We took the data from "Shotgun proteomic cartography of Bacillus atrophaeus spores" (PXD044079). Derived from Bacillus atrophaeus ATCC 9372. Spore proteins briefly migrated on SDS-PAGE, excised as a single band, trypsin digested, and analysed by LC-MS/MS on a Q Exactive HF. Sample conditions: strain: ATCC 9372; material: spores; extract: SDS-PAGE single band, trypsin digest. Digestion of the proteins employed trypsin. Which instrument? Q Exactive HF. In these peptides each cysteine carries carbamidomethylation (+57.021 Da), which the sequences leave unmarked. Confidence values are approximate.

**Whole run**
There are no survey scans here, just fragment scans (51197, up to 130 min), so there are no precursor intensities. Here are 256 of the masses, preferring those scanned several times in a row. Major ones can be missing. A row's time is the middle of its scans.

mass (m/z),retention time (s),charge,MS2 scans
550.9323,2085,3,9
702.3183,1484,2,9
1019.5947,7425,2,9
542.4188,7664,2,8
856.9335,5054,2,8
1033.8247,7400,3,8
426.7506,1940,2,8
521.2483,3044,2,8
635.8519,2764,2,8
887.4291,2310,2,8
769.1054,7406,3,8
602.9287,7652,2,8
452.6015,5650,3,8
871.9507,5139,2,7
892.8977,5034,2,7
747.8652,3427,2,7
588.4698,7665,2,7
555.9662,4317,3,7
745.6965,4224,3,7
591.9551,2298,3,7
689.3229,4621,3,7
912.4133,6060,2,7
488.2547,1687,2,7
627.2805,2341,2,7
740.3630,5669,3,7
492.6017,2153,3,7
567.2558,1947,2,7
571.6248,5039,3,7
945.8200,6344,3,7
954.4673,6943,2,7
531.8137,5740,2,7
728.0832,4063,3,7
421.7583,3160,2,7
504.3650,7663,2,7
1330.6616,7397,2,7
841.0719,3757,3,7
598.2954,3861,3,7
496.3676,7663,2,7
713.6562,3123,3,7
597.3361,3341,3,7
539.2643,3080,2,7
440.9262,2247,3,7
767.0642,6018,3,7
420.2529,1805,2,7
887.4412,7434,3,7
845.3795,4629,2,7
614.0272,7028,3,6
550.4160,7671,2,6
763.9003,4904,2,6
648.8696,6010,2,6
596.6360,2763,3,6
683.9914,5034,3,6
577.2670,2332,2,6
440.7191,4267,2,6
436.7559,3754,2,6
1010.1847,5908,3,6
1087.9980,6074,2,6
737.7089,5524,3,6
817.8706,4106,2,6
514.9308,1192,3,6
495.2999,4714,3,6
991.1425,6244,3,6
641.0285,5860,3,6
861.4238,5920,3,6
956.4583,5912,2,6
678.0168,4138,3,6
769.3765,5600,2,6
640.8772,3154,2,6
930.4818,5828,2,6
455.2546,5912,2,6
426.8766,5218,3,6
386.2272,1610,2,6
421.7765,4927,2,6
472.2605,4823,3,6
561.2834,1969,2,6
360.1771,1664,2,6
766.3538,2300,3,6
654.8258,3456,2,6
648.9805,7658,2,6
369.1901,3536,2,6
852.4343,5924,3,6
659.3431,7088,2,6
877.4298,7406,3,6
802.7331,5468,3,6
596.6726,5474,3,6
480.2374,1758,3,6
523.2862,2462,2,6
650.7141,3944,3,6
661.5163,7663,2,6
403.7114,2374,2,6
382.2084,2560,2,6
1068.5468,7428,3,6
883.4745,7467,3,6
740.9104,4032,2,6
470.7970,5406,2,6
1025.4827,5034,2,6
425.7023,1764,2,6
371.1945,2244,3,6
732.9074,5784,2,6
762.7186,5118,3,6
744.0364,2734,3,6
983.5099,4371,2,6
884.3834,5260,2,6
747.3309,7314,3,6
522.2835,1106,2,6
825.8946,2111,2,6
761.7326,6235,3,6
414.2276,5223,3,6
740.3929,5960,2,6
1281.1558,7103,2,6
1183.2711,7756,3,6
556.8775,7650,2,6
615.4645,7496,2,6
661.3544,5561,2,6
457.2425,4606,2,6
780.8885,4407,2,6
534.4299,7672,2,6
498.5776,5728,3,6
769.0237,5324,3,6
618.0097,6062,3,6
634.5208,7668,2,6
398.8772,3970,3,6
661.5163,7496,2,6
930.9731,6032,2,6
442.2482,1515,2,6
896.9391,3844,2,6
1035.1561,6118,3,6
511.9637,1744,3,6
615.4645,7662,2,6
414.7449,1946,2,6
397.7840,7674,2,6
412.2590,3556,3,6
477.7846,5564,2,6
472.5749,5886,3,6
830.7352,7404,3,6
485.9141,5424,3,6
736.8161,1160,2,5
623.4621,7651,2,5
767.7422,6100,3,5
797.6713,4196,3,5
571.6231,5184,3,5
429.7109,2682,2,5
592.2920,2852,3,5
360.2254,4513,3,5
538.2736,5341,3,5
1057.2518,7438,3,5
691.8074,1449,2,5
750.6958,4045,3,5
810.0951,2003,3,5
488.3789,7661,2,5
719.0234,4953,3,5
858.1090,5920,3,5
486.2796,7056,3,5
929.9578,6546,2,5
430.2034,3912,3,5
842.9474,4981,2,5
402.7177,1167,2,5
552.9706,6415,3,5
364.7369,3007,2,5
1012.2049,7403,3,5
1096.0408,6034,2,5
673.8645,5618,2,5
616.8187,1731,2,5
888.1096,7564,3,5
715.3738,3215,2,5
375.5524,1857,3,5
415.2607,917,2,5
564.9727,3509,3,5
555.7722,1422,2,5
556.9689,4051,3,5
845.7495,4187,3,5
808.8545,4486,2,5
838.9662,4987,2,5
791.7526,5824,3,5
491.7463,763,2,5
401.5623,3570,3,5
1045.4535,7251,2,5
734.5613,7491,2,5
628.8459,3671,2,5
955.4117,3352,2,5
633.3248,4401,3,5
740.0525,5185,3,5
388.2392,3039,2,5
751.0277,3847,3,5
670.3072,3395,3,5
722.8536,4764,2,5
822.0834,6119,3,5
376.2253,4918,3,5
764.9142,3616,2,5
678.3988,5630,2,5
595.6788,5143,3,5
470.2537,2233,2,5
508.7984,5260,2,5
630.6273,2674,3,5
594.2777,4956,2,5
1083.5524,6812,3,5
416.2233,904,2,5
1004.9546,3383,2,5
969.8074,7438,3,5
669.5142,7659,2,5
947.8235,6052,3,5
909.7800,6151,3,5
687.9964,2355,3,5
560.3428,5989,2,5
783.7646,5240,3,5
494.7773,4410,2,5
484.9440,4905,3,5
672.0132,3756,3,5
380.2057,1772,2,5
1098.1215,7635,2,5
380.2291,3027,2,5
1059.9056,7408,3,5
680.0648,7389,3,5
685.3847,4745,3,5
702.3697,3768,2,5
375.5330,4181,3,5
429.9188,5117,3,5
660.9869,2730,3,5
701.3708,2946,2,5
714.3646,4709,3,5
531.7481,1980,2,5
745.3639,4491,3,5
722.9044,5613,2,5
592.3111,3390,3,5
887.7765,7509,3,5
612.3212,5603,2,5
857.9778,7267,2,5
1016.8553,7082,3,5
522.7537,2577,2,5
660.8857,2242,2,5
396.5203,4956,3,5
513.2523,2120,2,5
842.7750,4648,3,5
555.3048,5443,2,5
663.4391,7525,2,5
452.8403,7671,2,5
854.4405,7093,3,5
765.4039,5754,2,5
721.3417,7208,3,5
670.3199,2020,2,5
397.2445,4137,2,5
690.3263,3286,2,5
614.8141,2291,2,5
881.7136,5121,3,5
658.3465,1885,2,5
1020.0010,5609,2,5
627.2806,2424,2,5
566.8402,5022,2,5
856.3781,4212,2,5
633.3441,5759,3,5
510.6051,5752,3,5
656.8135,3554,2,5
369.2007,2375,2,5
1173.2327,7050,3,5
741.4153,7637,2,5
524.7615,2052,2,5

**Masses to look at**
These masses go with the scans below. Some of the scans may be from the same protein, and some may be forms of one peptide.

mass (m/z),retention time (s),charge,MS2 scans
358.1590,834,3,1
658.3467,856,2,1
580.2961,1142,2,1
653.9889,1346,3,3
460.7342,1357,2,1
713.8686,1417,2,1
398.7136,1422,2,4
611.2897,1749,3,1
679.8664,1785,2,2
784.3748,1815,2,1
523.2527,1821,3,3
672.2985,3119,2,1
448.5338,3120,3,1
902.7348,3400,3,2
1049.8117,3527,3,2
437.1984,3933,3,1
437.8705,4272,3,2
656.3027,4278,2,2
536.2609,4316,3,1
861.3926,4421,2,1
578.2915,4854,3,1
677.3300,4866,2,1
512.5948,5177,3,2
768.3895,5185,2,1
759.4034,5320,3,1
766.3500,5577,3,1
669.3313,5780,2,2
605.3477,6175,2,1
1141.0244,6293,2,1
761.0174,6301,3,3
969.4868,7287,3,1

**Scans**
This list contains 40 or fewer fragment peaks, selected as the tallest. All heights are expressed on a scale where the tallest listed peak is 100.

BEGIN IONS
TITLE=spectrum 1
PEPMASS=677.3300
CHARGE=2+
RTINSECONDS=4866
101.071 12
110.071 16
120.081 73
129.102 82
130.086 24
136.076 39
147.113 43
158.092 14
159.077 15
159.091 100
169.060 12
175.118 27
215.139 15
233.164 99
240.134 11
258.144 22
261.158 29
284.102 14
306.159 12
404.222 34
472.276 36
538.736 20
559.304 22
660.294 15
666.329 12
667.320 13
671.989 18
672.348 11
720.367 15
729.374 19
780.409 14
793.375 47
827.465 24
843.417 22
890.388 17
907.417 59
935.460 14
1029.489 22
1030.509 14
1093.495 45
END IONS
ID: LFWNSM(ox)SPVEK
How sure: secure
Peak identities:
m/z 120.081: imm. F
m/z 129.102: y1-H2O
m/z 130.086: y1-NH3
m/z 147.113: y1
m/z 159.091: imm. W
m/z 233.164: a2
m/z 258.144: y2-H2O
m/z 261.158: b2
m/z 472.276: y4
m/z 538.736: y9-NH3++
m/z 559.304: y5
m/z 729.374: y7-CH4SO
m/z 793.375: y7
m/z 843.417: y8-CH4SO
m/z 890.388: y8-NH3
m/z 907.417: y8
m/z 1093.495: y9

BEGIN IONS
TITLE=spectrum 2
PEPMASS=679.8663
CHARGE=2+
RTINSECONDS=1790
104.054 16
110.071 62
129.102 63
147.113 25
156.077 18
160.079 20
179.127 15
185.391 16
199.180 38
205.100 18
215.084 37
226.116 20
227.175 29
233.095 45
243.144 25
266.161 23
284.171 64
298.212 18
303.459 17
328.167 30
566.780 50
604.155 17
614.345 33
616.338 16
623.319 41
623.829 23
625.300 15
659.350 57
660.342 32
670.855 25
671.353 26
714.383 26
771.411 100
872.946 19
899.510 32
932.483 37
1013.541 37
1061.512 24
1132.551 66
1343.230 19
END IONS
ID: MTINKGPVAYHK
How sure: secure
Peak identities:
m/z 104.054: imm. M
m/z 110.071: imm. H
m/z 129.102: y1-H2O
m/z 147.113: y1
m/z 205.100: a2
m/z 215.084: b2-H2O
m/z 233.095: b2
m/z 243.144: internal NK
m/z 266.161: y2-H2O
m/z 284.171: y2
m/z 328.167: b3-H2O
m/z 614.345: y11++
m/z 670.855: p-H2O++
m/z 671.353: p-NH3++
m/z 714.383: y6
m/z 771.411: y7
m/z 899.510: y8
m/z 1013.541: y9

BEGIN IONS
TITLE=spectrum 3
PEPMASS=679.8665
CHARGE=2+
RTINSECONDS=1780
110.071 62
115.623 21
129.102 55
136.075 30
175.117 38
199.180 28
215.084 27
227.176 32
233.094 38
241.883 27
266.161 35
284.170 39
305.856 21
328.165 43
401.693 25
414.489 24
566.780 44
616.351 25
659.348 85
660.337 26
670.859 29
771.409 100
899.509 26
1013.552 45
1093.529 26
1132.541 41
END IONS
The same precursor as scan 2 and at about the same time. The peaks in common include that scan's b2, y2, y7, y8 and y9.
ID: MTINKGPVAYHK
How sure: probable
Peak identities:
m/z 110.071: imm. H
m/z 129.102: y1-H2O
m/z 136.075: imm. Y
m/z 215.084: b2-H2O
m/z 233.094: b2
m/z 266.161: y2-H2O
m/z 284.170: y2
m/z 328.165: b3-H2O
m/z 670.859: p-H2O++
m/z 771.409: y7
m/z 899.509: y8
m/z 1013.552: y9

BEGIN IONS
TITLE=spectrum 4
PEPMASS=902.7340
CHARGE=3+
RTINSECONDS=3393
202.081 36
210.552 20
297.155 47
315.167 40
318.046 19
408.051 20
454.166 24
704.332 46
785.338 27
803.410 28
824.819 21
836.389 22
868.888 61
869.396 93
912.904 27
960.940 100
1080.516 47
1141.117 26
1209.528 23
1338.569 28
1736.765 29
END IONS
ID: NSLQNNDPSPATEEEGGYVHYQEK
How sure: probable
Peak identities:
m/z 202.081: b2
m/z 297.155: b3-H2O
m/z 315.167: b3
m/z 704.332: y5
m/z 803.410: y6
m/z 868.888: y15++
m/z 869.396: y15++ iso1
m/z 960.940: y17++
m/z 1080.516: y9
m/z 1736.765: y15

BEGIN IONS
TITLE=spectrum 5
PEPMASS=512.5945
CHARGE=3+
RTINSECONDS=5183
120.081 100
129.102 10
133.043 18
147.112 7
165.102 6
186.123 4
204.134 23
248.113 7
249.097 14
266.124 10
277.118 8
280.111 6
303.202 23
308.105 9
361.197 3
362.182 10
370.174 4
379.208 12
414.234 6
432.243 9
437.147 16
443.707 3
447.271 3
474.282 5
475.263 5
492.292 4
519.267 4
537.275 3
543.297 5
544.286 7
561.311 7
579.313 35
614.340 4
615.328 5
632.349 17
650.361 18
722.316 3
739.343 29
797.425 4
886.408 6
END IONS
ID: QHIISAFCFEVGK
How sure: secure
Peak identities:
m/z 120.081: imm. F
m/z 129.102: y1-H2O
m/z 133.043: imm. C(cam)
m/z 147.112: y1
m/z 186.123: y2-H2O
m/z 204.134: y2
m/z 248.113: b2-H2O
m/z 249.097: b2-NH3
m/z 266.124: b2
m/z 277.118: internal FE
m/z 280.111: internal FC-CO
m/z 303.202: y3
m/z 308.105: internal FC
m/z 361.197: b3-H2O
m/z 362.182: b3-NH3
m/z 370.174: y6++
m/z 379.208: b3
m/z 414.234: y4-H2O
m/z 432.243: y4
m/z 437.147: internal CFE
m/z 443.707: y7++
m/z 474.282: b4-H2O
m/z 475.263: b4-NH3
m/z 492.292: b4
m/z 561.311: b5-H2O
m/z 632.349: b6-H2O
m/z 650.361: b6
m/z 722.316: y6-NH3
m/z 739.343: y6
m/z 797.425: b7
m/z 886.408: y7

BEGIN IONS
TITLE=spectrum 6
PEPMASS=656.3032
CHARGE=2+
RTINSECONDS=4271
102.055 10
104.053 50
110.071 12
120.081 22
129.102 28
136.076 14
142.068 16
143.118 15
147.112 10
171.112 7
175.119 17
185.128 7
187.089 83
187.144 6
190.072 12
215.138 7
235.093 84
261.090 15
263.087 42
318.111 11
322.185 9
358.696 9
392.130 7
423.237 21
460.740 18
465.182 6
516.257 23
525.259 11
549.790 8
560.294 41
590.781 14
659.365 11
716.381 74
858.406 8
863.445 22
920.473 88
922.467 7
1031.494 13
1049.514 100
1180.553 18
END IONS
ID: MMEGFGVHTFR
How sure: secure
Peak identities:
m/z 102.055: imm. E
m/z 104.053: imm. M
m/z 110.071: imm. H
m/z 120.081: imm. F
m/z 175.119: y1
m/z 235.093: a2
m/z 261.090: internal ME
m/z 263.087: b2
m/z 318.111: internal MEG
m/z 322.185: y2
m/z 358.696: y6++
m/z 392.130: b3
m/z 423.237: y3
m/z 460.740: y8++
m/z 465.182: internal MEGF
m/z 516.257: y9-H2O++
m/z 525.259: y9++
m/z 560.294: y4
m/z 590.781: y10++
m/z 659.365: y5
m/z 716.381: y6
m/z 863.445: y7
m/z 920.473: y8
m/z 1031.494: y9-H2O
m/z 1049.514: y9
m/z 1180.553: y10

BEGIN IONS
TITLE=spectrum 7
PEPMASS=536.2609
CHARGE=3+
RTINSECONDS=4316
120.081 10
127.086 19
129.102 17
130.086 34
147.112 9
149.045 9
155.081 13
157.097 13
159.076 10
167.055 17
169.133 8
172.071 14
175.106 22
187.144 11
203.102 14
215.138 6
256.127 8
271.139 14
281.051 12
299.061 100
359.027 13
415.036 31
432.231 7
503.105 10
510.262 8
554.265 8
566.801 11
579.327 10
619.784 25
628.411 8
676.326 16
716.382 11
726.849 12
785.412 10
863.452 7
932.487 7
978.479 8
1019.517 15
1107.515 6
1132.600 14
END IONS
ID: GPTLMEDFHFREK
How sure: secure
Peak identities:
m/z 120.081: imm. F
m/z 127.086: a2
m/z 129.102: y1-H2O
m/z 130.086: y1-NH3
m/z 147.112: y1
m/z 155.081: b2
m/z 256.127: b3
m/z 432.231: y6++
m/z 554.265: y8++
m/z 579.327: y4
m/z 619.784: y9++
m/z 676.326: y10++
m/z 716.382: y5
m/z 726.849: y11++
m/z 863.452: y6
m/z 978.479: y7
m/z 1107.515: y8
Likely also present: TTNGVLSFSHLTAEK (3+, m/z 535.61): b2 203.102, y7 785.412, y8 932.487, y9 1019.517, y10 1132.600

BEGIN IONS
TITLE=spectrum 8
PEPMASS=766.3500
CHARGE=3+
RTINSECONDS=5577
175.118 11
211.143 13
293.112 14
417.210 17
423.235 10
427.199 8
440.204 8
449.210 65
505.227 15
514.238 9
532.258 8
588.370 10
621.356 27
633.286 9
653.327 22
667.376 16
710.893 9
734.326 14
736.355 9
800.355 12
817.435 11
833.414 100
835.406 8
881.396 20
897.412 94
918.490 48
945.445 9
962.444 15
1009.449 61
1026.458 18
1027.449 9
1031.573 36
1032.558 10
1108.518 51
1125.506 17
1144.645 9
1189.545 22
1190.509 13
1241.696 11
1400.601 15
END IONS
ID: GYGVHGYFQVYEPM(ox)TEFTR
How sure: secure
Peak identities:
m/z 175.118: y1
m/z 293.112: internal YE
m/z 417.210: y7-CH4SO++
m/z 423.235: y3
m/z 440.204: y7-H2O++
m/z 449.210: y7++
m/z 505.227: b9++
m/z 514.238: b5
m/z 653.327: y5
m/z 734.326: b7
m/z 800.355: y6
m/z 833.414: y7-CH4SO
m/z 881.396: b8
m/z 897.412: y7
m/z 1009.449: b9
m/z 1026.458: y8
m/z 1108.518: b10
m/z 1400.601: b12

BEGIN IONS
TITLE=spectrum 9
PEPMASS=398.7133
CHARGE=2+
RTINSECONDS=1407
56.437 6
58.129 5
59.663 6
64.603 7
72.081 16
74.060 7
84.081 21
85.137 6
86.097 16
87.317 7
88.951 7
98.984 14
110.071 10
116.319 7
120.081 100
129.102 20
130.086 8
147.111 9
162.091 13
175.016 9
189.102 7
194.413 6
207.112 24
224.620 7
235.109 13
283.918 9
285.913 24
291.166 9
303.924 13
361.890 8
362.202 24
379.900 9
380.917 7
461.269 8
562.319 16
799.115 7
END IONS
ID: FSTVAGSK
How sure: secure
Peak identities:
m/z 72.081: imm. V
m/z 74.060: imm. T
m/z 84.081: imm. K-NH3
m/z 120.081: imm. F
m/z 129.102: y1-H2O
m/z 130.086: y1-NH3
m/z 147.111: y1
m/z 207.112: a2
m/z 235.109: b2
m/z 291.166: y3
m/z 362.202: y4
m/z 461.269: y5
m/z 562.319: y6

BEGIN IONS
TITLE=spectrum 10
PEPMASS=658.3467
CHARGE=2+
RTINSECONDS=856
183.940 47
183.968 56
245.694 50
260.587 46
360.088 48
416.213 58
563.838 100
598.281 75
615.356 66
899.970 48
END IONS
ID: IAGKDTDFHRR
How sure: uncertain
Peak identities:
m/z 416.213: y6++
m/z 615.356: y4

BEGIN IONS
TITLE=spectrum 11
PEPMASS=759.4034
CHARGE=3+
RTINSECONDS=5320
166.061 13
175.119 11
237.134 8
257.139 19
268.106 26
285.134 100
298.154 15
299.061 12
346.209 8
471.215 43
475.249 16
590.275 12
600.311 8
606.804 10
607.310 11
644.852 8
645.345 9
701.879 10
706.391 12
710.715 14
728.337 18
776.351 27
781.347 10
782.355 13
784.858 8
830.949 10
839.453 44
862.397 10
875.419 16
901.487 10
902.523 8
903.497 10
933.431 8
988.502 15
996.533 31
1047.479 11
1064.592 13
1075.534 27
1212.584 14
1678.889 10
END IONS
ID: FHWKPVLGVHSLVWDEAQK
How sure: secure
Peak identities:
m/z 237.134: internal VH
m/z 257.139: a2
m/z 285.134: b2
m/z 346.209: y3
m/z 471.215: b3
m/z 475.249: y4
m/z 590.275: y5
m/z 606.804: y10++
m/z 607.310: y10++ iso1
m/z 644.852: b11++
m/z 776.351: y6
m/z 830.949: y15-NH3++
m/z 839.453: y15++
m/z 875.419: y7
m/z 901.487: b15++
m/z 903.497: y16++
m/z 988.502: y8
m/z 996.533: y17++
m/z 1064.592: b9
m/z 1075.534: y9
m/z 1212.584: y10

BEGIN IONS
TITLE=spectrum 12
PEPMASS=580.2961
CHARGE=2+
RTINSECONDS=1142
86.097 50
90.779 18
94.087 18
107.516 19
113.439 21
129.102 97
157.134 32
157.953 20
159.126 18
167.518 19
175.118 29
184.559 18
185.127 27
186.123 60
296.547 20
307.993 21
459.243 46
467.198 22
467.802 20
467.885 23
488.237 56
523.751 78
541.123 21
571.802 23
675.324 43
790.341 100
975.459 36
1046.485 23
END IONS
ID: IAGKDTDFHR
How sure: secure
Peak identities:
m/z 86.097: imm. L/I
m/z 157.134: a2
m/z 175.118: y1
m/z 185.127: b2
m/z 186.123: internal GK
m/z 459.243: y3
m/z 488.237: y8++
m/z 523.751: y9++
m/z 675.324: y5
m/z 790.341: y6
m/z 975.459: y8
m/z 1046.485: y9

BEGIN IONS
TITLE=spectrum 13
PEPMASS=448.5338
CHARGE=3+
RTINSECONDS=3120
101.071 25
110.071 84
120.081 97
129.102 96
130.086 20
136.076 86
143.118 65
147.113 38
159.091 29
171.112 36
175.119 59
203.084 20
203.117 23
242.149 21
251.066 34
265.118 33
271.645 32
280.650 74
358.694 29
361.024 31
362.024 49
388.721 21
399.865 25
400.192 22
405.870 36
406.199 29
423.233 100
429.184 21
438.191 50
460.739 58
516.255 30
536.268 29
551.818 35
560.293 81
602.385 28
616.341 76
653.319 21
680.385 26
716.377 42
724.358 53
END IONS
Against scan 6, the neutral mass is about 31.99 Da heavier. Shared peaks include scan 6's y1, y3, y4, y6, y6++ and y8++.
ID: M(ox)M(ox)EGFGVHTFR
How sure: secure
Peak identities:
m/z 110.071: imm. H
m/z 120.081: imm. F
m/z 175.119: y1
m/z 203.117: y3-H2O++
m/z 271.645: y4-H2O++
m/z 280.650: y4++
m/z 358.694: y6++
m/z 423.233: y3
m/z 460.739: y8++
m/z 516.255: y9-H2O++
m/z 560.293: y4
m/z 716.377: y6

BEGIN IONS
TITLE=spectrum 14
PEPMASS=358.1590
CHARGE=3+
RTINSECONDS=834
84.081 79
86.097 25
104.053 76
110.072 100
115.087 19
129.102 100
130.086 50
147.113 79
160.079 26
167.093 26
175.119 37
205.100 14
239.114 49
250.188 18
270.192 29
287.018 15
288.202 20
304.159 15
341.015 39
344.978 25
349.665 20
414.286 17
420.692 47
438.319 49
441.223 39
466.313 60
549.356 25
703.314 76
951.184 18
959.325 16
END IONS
ID: MTHFDHER
How sure: secure
Peak identities:
m/z 104.053: imm. M
m/z 110.072: imm. H
m/z 175.119: y1
m/z 205.100: a2
m/z 304.159: y2
m/z 420.692: y6++
m/z 441.223: y3
m/z 703.314: y5

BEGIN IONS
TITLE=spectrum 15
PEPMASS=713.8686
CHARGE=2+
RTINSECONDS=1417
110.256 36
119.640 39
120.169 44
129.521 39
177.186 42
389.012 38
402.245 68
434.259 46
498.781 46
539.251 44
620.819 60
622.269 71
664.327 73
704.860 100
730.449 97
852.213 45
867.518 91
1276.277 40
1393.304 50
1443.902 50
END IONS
ID: VSEDEHSLKAGVR
How sure: secure
Peak identities:
m/z 402.245: y4
m/z 434.259: y8++
m/z 498.781: y9++
m/z 620.819: y11++
m/z 664.327: y12++
m/z 704.860: p-H2O++
m/z 730.449: y7
m/z 867.518: y8

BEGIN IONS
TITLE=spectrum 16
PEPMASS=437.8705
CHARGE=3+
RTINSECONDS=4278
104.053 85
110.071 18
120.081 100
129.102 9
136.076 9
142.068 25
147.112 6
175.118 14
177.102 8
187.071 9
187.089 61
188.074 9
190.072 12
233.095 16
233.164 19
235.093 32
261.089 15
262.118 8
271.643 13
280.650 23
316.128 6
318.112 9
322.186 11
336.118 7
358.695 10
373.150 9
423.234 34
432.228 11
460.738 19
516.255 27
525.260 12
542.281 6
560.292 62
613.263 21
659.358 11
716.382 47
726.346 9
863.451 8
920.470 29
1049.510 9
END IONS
The same neutral mass as scan 6, in a different charge state and at about the same time. Recurring here: that scan's y5, y6, y6++, y7, y8, y8++, y9 and y9++.
ID: MMEGFGVHTFR
How sure: secure
Peak identities:
m/z 104.053: imm. M
m/z 110.071: imm. H
m/z 120.081: imm. F
m/z 175.118: y1
m/z 187.071: internal EG
m/z 233.095: internal ME-CO
m/z 235.093: a2
m/z 261.089: internal ME
m/z 262.118: internal GFG
m/z 271.643: y4-H2O++
m/z 280.650: y4++
m/z 318.112: internal MEG
m/z 322.186: y2
m/z 358.695: y6++
m/z 423.234: y3
m/z 432.228: y7++
m/z 460.738: y8++
m/z 516.255: y9-H2O++
m/z 525.260: y9++
m/z 542.281: y4-H2O
m/z 560.292: y4
m/z 659.358: y5
m/z 716.382: y6
m/z 863.451: y7
m/z 920.470: y8
m/z 1049.510: y9

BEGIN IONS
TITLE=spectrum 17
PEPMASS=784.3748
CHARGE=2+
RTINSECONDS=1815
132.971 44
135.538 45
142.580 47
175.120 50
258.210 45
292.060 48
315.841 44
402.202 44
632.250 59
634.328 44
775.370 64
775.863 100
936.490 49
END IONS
ID: MTHFDHERIPER
How sure: uncertain
Peak identities:
m/z 175.120: y1
m/z 632.250: b5
m/z 775.370: p-H2O++
m/z 775.863: p-NH3++
m/z 936.490: y7

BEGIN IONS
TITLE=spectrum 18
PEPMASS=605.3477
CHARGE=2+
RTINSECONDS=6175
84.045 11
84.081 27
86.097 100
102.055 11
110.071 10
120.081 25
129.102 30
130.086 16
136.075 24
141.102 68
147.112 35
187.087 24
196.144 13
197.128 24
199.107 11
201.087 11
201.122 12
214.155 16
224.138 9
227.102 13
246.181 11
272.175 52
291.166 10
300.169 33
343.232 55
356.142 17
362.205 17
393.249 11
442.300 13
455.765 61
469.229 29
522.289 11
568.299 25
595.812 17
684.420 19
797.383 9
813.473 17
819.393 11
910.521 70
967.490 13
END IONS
ID: LWPEEIVPVK
How sure: secure
Peak identities:
m/z 84.045: imm. E-H2O
m/z 84.081: imm. K-NH3
m/z 86.097: imm. L/I
m/z 102.055: imm. E
m/z 129.102: y1-H2O
m/z 130.086: y1-NH3
m/z 147.112: y1
m/z 197.128: internal VP
m/z 199.107: internal PE-CO
m/z 227.102: internal PE
m/z 246.181: y2
m/z 272.175: a2
m/z 300.169: b2
m/z 343.232: y3
m/z 356.142: internal PEE
m/z 442.300: y4
m/z 455.765: y8++
m/z 469.229: internal PEEI
m/z 568.299: internal PEEIV
m/z 684.420: y6
m/z 813.473: y7
m/z 910.521: y8

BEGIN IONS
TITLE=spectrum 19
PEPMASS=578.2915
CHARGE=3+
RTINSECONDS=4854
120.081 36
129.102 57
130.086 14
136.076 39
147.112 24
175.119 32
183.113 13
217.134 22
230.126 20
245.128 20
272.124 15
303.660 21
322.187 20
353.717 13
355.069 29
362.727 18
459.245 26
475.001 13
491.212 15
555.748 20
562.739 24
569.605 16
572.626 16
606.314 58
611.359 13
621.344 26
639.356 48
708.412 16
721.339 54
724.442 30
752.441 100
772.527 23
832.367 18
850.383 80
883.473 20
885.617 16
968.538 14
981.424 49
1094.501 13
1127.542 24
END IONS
ID: AGVRGPTLMEDFHFR
How sure: secure
Peak identities:
m/z 120.081: imm. F
m/z 175.119: y1
m/z 230.126: y3++
m/z 303.660: y4++
m/z 322.187: y2
m/z 459.245: y3
m/z 491.212: y7++
m/z 606.314: y4
m/z 611.359: a7
m/z 621.344: b7-H2O
m/z 639.356: b7
m/z 721.339: y5
m/z 724.442: a8
m/z 752.441: b8
m/z 832.367: y6-H2O
m/z 850.383: y6
m/z 883.473: b9
m/z 981.424: y7
m/z 1094.501: y8
m/z 1127.542: b11

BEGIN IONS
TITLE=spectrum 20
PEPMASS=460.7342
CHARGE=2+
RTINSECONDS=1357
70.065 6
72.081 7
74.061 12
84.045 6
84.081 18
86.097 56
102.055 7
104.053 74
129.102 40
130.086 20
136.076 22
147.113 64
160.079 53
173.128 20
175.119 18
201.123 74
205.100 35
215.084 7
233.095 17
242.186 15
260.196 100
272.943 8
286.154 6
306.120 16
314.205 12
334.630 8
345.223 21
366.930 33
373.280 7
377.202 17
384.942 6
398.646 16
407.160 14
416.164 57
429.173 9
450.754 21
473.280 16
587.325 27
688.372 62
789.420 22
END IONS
ID: MTTNQGLR
How sure: secure
Peak identities:
m/z 74.061: imm. T
m/z 84.045: imm. Q-NH3
m/z 86.097: imm. L/I
m/z 104.053: imm. M
m/z 175.119: y1
m/z 205.100: a2
m/z 215.084: b2-H2O
m/z 233.095: b2
m/z 345.223: y3
m/z 473.280: y4
m/z 587.325: y5
m/z 688.372: y6
m/z 789.420: y7

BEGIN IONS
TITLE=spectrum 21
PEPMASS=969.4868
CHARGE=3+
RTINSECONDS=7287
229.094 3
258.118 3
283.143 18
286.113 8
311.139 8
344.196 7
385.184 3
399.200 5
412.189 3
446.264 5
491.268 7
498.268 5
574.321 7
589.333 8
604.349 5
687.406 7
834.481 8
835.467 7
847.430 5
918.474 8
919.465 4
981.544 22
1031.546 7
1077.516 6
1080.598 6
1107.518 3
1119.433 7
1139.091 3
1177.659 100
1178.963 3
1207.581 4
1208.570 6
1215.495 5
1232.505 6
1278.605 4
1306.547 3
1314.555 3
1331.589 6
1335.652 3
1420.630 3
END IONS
ID: FYTEEGNYDLVGNNIPVFFIQDAIK
How sure: probable
Peak identities:
m/z 229.094: internal NN
m/z 283.143: a2
m/z 311.139: b2
m/z 344.196: internal PVF
m/z 385.184: internal VGNN
m/z 399.200: internal GNNI
m/z 412.189: b3
m/z 446.264: y4
m/z 491.268: y8++
m/z 574.321: y5
m/z 589.333: y10++
m/z 604.349: internal PVFFI
m/z 687.406: y6
m/z 834.481: y7
m/z 981.544: y8
m/z 1080.598: y9
m/z 1119.433: b9
m/z 1177.659: y10
m/z 1215.495: b10-NH3
m/z 1232.505: b10
m/z 1314.555: b11-NH3
m/z 1331.589: b11

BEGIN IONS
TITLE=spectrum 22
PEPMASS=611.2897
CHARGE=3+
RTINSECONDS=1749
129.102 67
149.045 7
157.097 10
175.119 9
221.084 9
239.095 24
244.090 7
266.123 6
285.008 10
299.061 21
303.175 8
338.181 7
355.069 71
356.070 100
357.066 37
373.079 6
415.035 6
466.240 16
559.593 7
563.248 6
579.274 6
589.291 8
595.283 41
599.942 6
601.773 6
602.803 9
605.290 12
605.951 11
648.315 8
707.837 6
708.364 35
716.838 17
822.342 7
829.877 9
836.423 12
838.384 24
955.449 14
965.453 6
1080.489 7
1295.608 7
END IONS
ID: GVNEHSKDEQLEQYR
How sure: secure
Peak identities:
m/z 129.102: a2
m/z 157.097: b2
m/z 175.119: y1
m/z 244.090: internal NE
m/z 338.181: y2
m/z 466.240: y3
m/z 595.283: y4
m/z 605.290: p-H2O+++
m/z 648.315: y10++
m/z 707.837: y11-H2O++
m/z 708.364: y5
m/z 716.838: y11++
m/z 829.877: y13-NH3++
m/z 836.423: y6
m/z 838.384: y13++
m/z 965.453: y7
m/z 1080.489: y8
m/z 1295.608: y10

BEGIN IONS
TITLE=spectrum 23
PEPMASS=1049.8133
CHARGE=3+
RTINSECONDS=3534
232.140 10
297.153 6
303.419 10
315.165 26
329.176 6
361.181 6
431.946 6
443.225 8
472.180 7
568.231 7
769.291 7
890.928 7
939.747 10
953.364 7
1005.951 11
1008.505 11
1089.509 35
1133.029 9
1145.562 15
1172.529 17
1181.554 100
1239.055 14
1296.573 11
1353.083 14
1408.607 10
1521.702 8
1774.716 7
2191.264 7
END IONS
Relative to scan 4, this peptide measures about 441.24 Da heavier. Shared peaks include scan 4's b3. Moved by the same mass, divided by the ion's charge: scan 4's y5 to 1145.562 (y9 here), y15++ to 1089.509 (y19++ here), y17++ to 1181.554 (y21++ here).
ID: NSLQNNDPSPATEEEGGYVHYQEKVEGR
How sure: probable
Peak identities:
m/z 232.140: y2
m/z 297.153: b3-H2O
m/z 315.165: b3
m/z 361.181: y3
m/z 443.225: b4
m/z 472.180: internal QNND
m/z 1008.505: y8
m/z 1089.509: y19++
m/z 1133.029: y20++
m/z 1145.562: y9
m/z 1172.529: y21-H2O++
m/z 1181.554: y21++
m/z 1239.055: y22++
m/z 1353.083: y24++
m/z 1408.607: y25-NH3++

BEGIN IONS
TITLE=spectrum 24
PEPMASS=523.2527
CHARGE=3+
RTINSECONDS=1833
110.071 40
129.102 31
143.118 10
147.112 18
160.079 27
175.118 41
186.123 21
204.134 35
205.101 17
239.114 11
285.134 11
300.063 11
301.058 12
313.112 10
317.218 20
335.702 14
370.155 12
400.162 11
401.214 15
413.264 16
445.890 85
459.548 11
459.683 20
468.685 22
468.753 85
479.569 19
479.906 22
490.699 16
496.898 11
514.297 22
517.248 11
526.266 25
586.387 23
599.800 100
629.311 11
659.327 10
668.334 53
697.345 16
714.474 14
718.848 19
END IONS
ID: MTHFDHERIPER
How sure: secure
Peak identities:
m/z 110.071: imm. H
m/z 175.118: y1
m/z 205.101: a2
m/z 239.114: internal TH
m/z 285.134: internal HF
m/z 335.702: y5++
m/z 370.155: b3
m/z 400.162: internal HFD
m/z 401.214: y3
m/z 445.890: y10+++
m/z 468.753: y7++
m/z 479.569: y11+++
m/z 479.906: y11+++ iso1
m/z 514.297: y4
m/z 517.248: p-H2O+++
m/z 526.266: y8++
m/z 599.800: y9++
m/z 659.327: y10-H2O++
m/z 668.334: y10++
m/z 718.848: y11++

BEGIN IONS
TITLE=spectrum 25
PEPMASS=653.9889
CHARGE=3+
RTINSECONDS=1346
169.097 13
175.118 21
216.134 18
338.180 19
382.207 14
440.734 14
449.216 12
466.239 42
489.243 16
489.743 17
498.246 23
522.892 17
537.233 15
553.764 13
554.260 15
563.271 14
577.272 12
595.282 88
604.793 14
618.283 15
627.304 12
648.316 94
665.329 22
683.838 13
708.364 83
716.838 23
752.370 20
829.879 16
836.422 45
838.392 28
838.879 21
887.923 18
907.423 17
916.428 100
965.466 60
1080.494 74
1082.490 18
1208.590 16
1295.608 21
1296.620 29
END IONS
Against scan 22, this peptide measures about 128.10 Da heavier. The peaks in common include that scan's y5, y6, y7, y8, y10, y10++, y11++ and y13++.
ID: KGVNEHSKDEQLEQYR
How sure: secure
Peak identities:
m/z 169.097: b2-NH3
m/z 175.118: y1
m/z 216.134: internal SK
m/z 338.180: y2
m/z 382.207: b4-NH3
m/z 440.734: b8++
m/z 449.216: y3-NH3
m/z 466.239: y3
m/z 489.243: b9-H2O++
m/z 489.743: b9-NH3++
m/z 498.246: b9++
m/z 553.764: b10-H2O++
m/z 554.260: b10-NH3++
m/z 577.272: y4-H2O
m/z 595.282: y4
m/z 604.793: y9++
m/z 618.283: b11-NH3++
m/z 648.316: y10++
m/z 665.329: b6
m/z 708.364: y5
m/z 716.838: y11++
m/z 752.370: b7
m/z 829.879: y13-NH3++
m/z 836.422: y6
m/z 838.392: y13++
m/z 887.923: y14++
m/z 907.423: y15-H2O++
m/z 916.428: y15++
m/z 965.466: y7
m/z 1080.494: y8
m/z 1208.590: y9
m/z 1295.608: y10
m/z 1296.620: y10 iso1

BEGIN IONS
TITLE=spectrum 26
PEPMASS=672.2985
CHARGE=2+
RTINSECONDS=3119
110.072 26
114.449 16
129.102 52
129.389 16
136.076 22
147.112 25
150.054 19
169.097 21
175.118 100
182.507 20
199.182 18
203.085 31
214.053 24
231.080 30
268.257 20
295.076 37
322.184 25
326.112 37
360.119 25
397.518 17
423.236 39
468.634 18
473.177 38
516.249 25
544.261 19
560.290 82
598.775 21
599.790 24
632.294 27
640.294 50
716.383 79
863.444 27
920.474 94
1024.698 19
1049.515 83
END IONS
Same neutral mass as scan 13, in a different charge state and at about the same time. Shared peaks include that scan's y1, y3, y4 and y6.
ID: M(ox)M(ox)EGFGVHTFR
How sure: secure
Peak identities:
m/z 110.072: imm. H
m/z 175.118: y1
m/z 231.080: b2-CH4SO
m/z 295.076: b2
m/z 322.184: y2
m/z 360.119: b3-CH4SO
m/z 423.236: y3
m/z 516.249: y9-H2O++
m/z 560.290: y4
m/z 598.775: y10++
m/z 640.294: p-CH4SO++
m/z 716.383: y6
m/z 863.444: y7
m/z 920.474: y8
m/z 1049.515: y9

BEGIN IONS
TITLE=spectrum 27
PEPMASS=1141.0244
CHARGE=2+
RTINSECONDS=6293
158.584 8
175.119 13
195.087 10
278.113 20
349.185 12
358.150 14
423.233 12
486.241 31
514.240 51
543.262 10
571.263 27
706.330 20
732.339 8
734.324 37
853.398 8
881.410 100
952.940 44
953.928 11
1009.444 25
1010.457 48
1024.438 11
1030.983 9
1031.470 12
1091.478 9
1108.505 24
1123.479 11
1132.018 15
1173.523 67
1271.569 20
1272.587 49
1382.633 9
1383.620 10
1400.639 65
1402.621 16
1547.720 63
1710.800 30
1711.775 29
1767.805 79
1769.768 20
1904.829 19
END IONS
Compared with scan 8, the neutral mass is about 15.99 Da lighter. Recurring here: scan 8's b5, b7, b8, b9, b10, y1 and y3. Moved by the same mass: that scan's y8 to 1010.457.
ID: GYGVHGYFQVYEPMTEFTR
How sure: secure
Peak identities:
m/z 175.119: y1
m/z 195.087: internal HG
m/z 278.113: b3
m/z 358.150: internal HGY
m/z 423.233: y3
m/z 514.240: b5
m/z 571.263: b6
m/z 706.330: a7
m/z 734.324: b7
m/z 853.398: a8
m/z 881.410: b8
m/z 952.940: y15++
m/z 1009.444: b9
m/z 1010.457: y8
m/z 1030.983: y17++
m/z 1091.478: b10-NH3
m/z 1108.505: b10
m/z 1132.018: p-H2O++
m/z 1173.523: y9
m/z 1271.569: b11
m/z 1272.587: y10
m/z 1382.633: b12-H2O
m/z 1383.620: b12-NH3
m/z 1400.639: b12
m/z 1547.720: y12
m/z 1710.800: y13
m/z 1711.775: b15-H2O
m/z 1767.805: y14
m/z 1904.829: y15

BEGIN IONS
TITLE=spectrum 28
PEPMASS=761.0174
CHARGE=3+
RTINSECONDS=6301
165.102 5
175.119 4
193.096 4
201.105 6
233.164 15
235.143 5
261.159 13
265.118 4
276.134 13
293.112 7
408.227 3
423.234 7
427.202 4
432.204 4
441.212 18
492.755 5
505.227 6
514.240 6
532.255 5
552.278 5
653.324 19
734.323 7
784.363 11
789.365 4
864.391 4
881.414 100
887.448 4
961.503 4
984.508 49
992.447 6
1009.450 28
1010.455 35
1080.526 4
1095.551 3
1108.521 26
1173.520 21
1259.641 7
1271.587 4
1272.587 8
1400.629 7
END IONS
Same neutral mass as scan 27, at another charge and at about the same time. The peaks in common include scan 27's b10, b11, b12, y1, y3, y8, y9 and y10.
ID: GYGVHGYFQVYEPMTEFTR
How sure: secure
Peak identities:
m/z 175.119: y1
m/z 193.096: a2
m/z 265.118: internal YE-CO
m/z 276.134: internal FQ
m/z 293.112: internal YE
m/z 423.234: y3
m/z 432.204: y7-H2O++
m/z 441.212: y7++
m/z 505.227: b9++
m/z 514.240: b5
m/z 552.278: y4
m/z 653.324: y5
m/z 734.323: b7
m/z 784.363: y6
m/z 864.391: y7-NH3
m/z 881.414: y7
m/z 992.447: y8-H2O
m/z 1009.450: b9
m/z 1010.455: y8
m/z 1080.526: a10
m/z 1108.521: b10
m/z 1173.520: y9
m/z 1271.587: b11
m/z 1272.587: y10
m/z 1400.629: b12

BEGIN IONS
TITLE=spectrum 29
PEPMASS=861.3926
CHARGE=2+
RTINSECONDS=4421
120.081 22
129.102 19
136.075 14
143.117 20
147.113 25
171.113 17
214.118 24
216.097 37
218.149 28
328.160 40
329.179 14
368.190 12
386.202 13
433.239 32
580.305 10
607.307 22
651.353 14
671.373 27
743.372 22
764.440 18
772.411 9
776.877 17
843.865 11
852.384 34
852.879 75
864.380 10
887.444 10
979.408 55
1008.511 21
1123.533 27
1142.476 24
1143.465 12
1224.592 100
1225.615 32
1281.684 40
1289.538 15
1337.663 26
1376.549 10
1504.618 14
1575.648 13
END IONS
ID: QRSESFEDYFSQAK
How sure: secure
Peak identities:
m/z 120.081: imm. F
m/z 129.102: y1-H2O
m/z 136.075: imm. Y
m/z 147.113: y1
m/z 216.097: internal SQ
m/z 218.149: y2
m/z 329.179: y3-NH3
m/z 433.239: y4
m/z 580.305: y5
m/z 743.372: y6
m/z 852.384: p-H2O++
m/z 852.879: p-NH3++
m/z 864.380: b7
m/z 979.408: b8
m/z 1142.476: b9
m/z 1289.538: b10
m/z 1376.549: b11
m/z 1504.618: b12
m/z 1575.648: b13
Likely also present: GISQITDEDINFSKR (2+, m/z 861.94): b2 171.113, b4 386.202, y5 651.353, y6 764.440, y8 1008.511, y9 1123.533, y11 1337.663

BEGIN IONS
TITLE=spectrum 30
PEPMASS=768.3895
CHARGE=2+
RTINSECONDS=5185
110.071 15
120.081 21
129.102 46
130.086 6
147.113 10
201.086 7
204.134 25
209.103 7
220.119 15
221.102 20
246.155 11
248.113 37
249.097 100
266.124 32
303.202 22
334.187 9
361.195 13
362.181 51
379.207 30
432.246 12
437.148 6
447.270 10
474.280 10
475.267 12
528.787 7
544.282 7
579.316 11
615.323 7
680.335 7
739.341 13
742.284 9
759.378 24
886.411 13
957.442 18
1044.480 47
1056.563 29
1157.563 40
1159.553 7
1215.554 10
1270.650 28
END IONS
The same neutral mass as scan 5, in a different charge state and at about the same time. Recurring here: scan 5's b2, b3, y1, y2, y3, y4, y6 and y7.
ID: QHIISAFCFEVGK
How sure: secure
Peak identities:
m/z 110.071: imm. H
m/z 120.081: imm. F
m/z 129.102: y1-H2O
m/z 130.086: y1-NH3
m/z 147.113: y1
m/z 204.134: y2
m/z 248.113: b2-H2O
m/z 249.097: b2-NH3
m/z 266.124: b2
m/z 303.202: y3
m/z 361.195: b3-H2O
m/z 362.181: b3-NH3
m/z 379.207: b3
m/z 432.246: y4
m/z 437.148: internal CFE
m/z 474.280: b4-H2O
m/z 475.267: b4-NH3
m/z 739.341: y6
m/z 759.378: p-H2O++
m/z 886.411: y7
m/z 957.442: y8
m/z 1044.480: y9
m/z 1157.563: y10
m/z 1215.554: b10-H2O
m/z 1270.650: y11

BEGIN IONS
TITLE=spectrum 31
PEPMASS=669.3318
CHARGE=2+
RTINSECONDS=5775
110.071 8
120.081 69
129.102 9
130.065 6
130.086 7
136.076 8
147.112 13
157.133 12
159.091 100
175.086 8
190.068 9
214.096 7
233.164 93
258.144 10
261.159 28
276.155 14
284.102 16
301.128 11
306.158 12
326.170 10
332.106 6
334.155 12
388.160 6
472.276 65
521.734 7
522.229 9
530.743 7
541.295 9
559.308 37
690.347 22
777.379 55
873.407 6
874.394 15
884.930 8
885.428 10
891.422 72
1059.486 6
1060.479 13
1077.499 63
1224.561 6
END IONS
Compared with scan 1, the neutral mass is about 16.00 Da lighter. Shared peaks include scan 1's b2, y1, y4 and y5. Moved by the same mass: scan 1's y7 to 777.379, y8 to 891.422, y9 to 1077.499.
ID: LFWNSMSPVEK
How sure: secure
Peak identities:
m/z 120.081: imm. F
m/z 129.102: y1-H2O
m/z 130.086: y1-NH3
m/z 147.112: y1
m/z 159.091: imm. W
m/z 233.164: a2
m/z 258.144: y2-H2O
m/z 261.159: b2
m/z 276.155: y2
m/z 301.128: internal WN
m/z 306.158: internal FW-CO
m/z 326.170: internal PVE
m/z 334.155: internal FW
m/z 388.160: internal WNS
m/z 472.276: y4
m/z 530.743: y9-NH3++
m/z 541.295: y5-H2O
m/z 559.308: y5
m/z 690.347: y6
m/z 777.379: y7
m/z 873.407: y8-H2O
m/z 874.394: y8-NH3
m/z 891.422: y8
m/z 1059.486: y9-H2O
m/z 1060.479: y9-NH3
m/z 1077.499: y9
m/z 1224.561: y10

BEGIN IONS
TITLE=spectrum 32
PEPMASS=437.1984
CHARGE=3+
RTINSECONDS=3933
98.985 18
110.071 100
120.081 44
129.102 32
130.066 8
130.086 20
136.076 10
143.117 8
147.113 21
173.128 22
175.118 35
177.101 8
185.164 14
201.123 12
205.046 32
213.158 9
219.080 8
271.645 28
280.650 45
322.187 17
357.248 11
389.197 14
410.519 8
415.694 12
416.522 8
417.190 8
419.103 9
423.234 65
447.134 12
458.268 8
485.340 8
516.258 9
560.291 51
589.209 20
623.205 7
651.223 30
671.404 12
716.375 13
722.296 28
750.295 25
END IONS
Relative to scan 13, this peptide measures about 34.01 Da lighter. Shared peaks include scan 13's y1, y3, y4, y4++ and y6.
ID: M(ox)ME(-h2o)GFGVHTFR
How sure: favoured
Next best: MM(ox)E(-h2o)GFGVHTFR (outside chance)
Too few site-determining ions to place the modification firmly.
Peak identities (first sequence):
m/z 110.071: imm. H
m/z 120.081: imm. F
m/z 175.118: y1
m/z 271.645: y4-H2O++
m/z 280.650: y4++
m/z 322.187: y2
m/z 423.234: y3
m/z 447.134: b4
m/z 516.258: y9++
m/z 560.291: y4
m/z 651.223: b6
m/z 716.375: y6
m/z 722.296: a7
m/z 750.295: b7

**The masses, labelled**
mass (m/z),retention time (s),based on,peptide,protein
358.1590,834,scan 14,MTHFDHER,Catalase (A0ABM5M350)
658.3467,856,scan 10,IAGKDTDFHRR (uncertain),"Catalase (A0ABM5M350), if the peptide is right"
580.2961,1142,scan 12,IAGKDTDFHR,Catalase (A0ABM5M350)
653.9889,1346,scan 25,KGVNEHSKDEQLEQYR,Catalase (A0ABM5M350)
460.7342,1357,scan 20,MTTNQGLR,Catalase (A0ABM5M350)
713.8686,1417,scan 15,VSEDEHSLKAGVR,Catalase (A0ABM5M350)
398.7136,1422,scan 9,FSTVAGSK,Catalase (A0ABM5M350)
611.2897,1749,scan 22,GVNEHSKDEQLEQYR,Catalase (A0ABM5M350)
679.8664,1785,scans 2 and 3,MTINKGPVAYHK,Catalase (A0ABM5M350)
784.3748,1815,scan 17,MTHFDHERIPER (uncertain),"Catalase (A0ABM5M350), if the peptide is right"
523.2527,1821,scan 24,MTHFDHERIPER,Catalase (A0ABM5M350)
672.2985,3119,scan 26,M(ox)M(ox)EGFGVHTFR,Catalase (A0ABM5M350)
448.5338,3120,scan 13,M(ox)M(ox)EGFGVHTFR,Catalase (A0ABM5M350)
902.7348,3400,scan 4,NSLQNNDPSPATEEEGGYVHYQEK,Catalase (A0ABM5M350)
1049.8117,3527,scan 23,NSLQNNDPSPATEEEGGYVHYQEKVEGR,Catalase (A0ABM5M350)
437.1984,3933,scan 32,M(ox)ME(-h2o)GFGVHTFR (site uncertain),Catalase (A0ABM5M350)
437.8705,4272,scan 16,MMEGFGVHTFR,Catalase (A0ABM5M350)
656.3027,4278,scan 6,MMEGFGVHTFR,Catalase (A0ABM5M350)
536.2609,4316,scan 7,GPTLMEDFHFREK,Catalase (A0ABM5M350)
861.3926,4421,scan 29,QRSESFEDYFSQAK,Catalase (A0ABM5M350)
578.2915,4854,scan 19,AGVRGPTLMEDFHFR,Catalase (A0ABM5M350)
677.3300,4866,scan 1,LFWNSM(ox)SPVEK,Catalase (A0ABM5M350)
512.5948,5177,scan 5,QHIISAFCFEVGK,Catalase (A0ABM5M350)
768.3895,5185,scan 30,QHIISAFCFEVGK,Catalase (A0ABM5M350)
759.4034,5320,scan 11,FHWKPVLGVHSLVWDEAQK,Catalase (A0ABM5M350)
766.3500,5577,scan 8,GYGVHGYFQVYEPM(ox)TEFTR,Catalase (A0ABM5M350)
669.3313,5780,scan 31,LFWNSMSPVEK,Catalase (A0ABM5M350)
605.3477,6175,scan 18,LWPEEIVPVK,Catalase (A0ABM5M350)
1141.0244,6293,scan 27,GYGVHGYFQVYEPMTEFTR,Catalase (A0ABM5M350)
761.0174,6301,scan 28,GYGVHGYFQVYEPMTEFTR,Catalase (A0ABM5M350)
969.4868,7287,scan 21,FYTEEGNYDLVGNNIPVFFIQDAIK,Catalase (A0ABM5M350)

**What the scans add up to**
- Scans 1, 2, 3, 4, 5, 6, 7, 8, 9, 11, 12, 13, 14, 15, 16, 18, 19, 20, 21, 22, 23, 24, 25, 26, 27, 28, 29, 30, 31 and 32: 21 peptides of Catalase (BATR1942_17545, A0ABM5M350). These scans cover residues 8-23, 31-76, 82-100, 117-124, 140-164, 219-229, 242-270, 310-319, 402-441 and 445-482 of its 689 residues. Scans 10 and 17 may belong here too.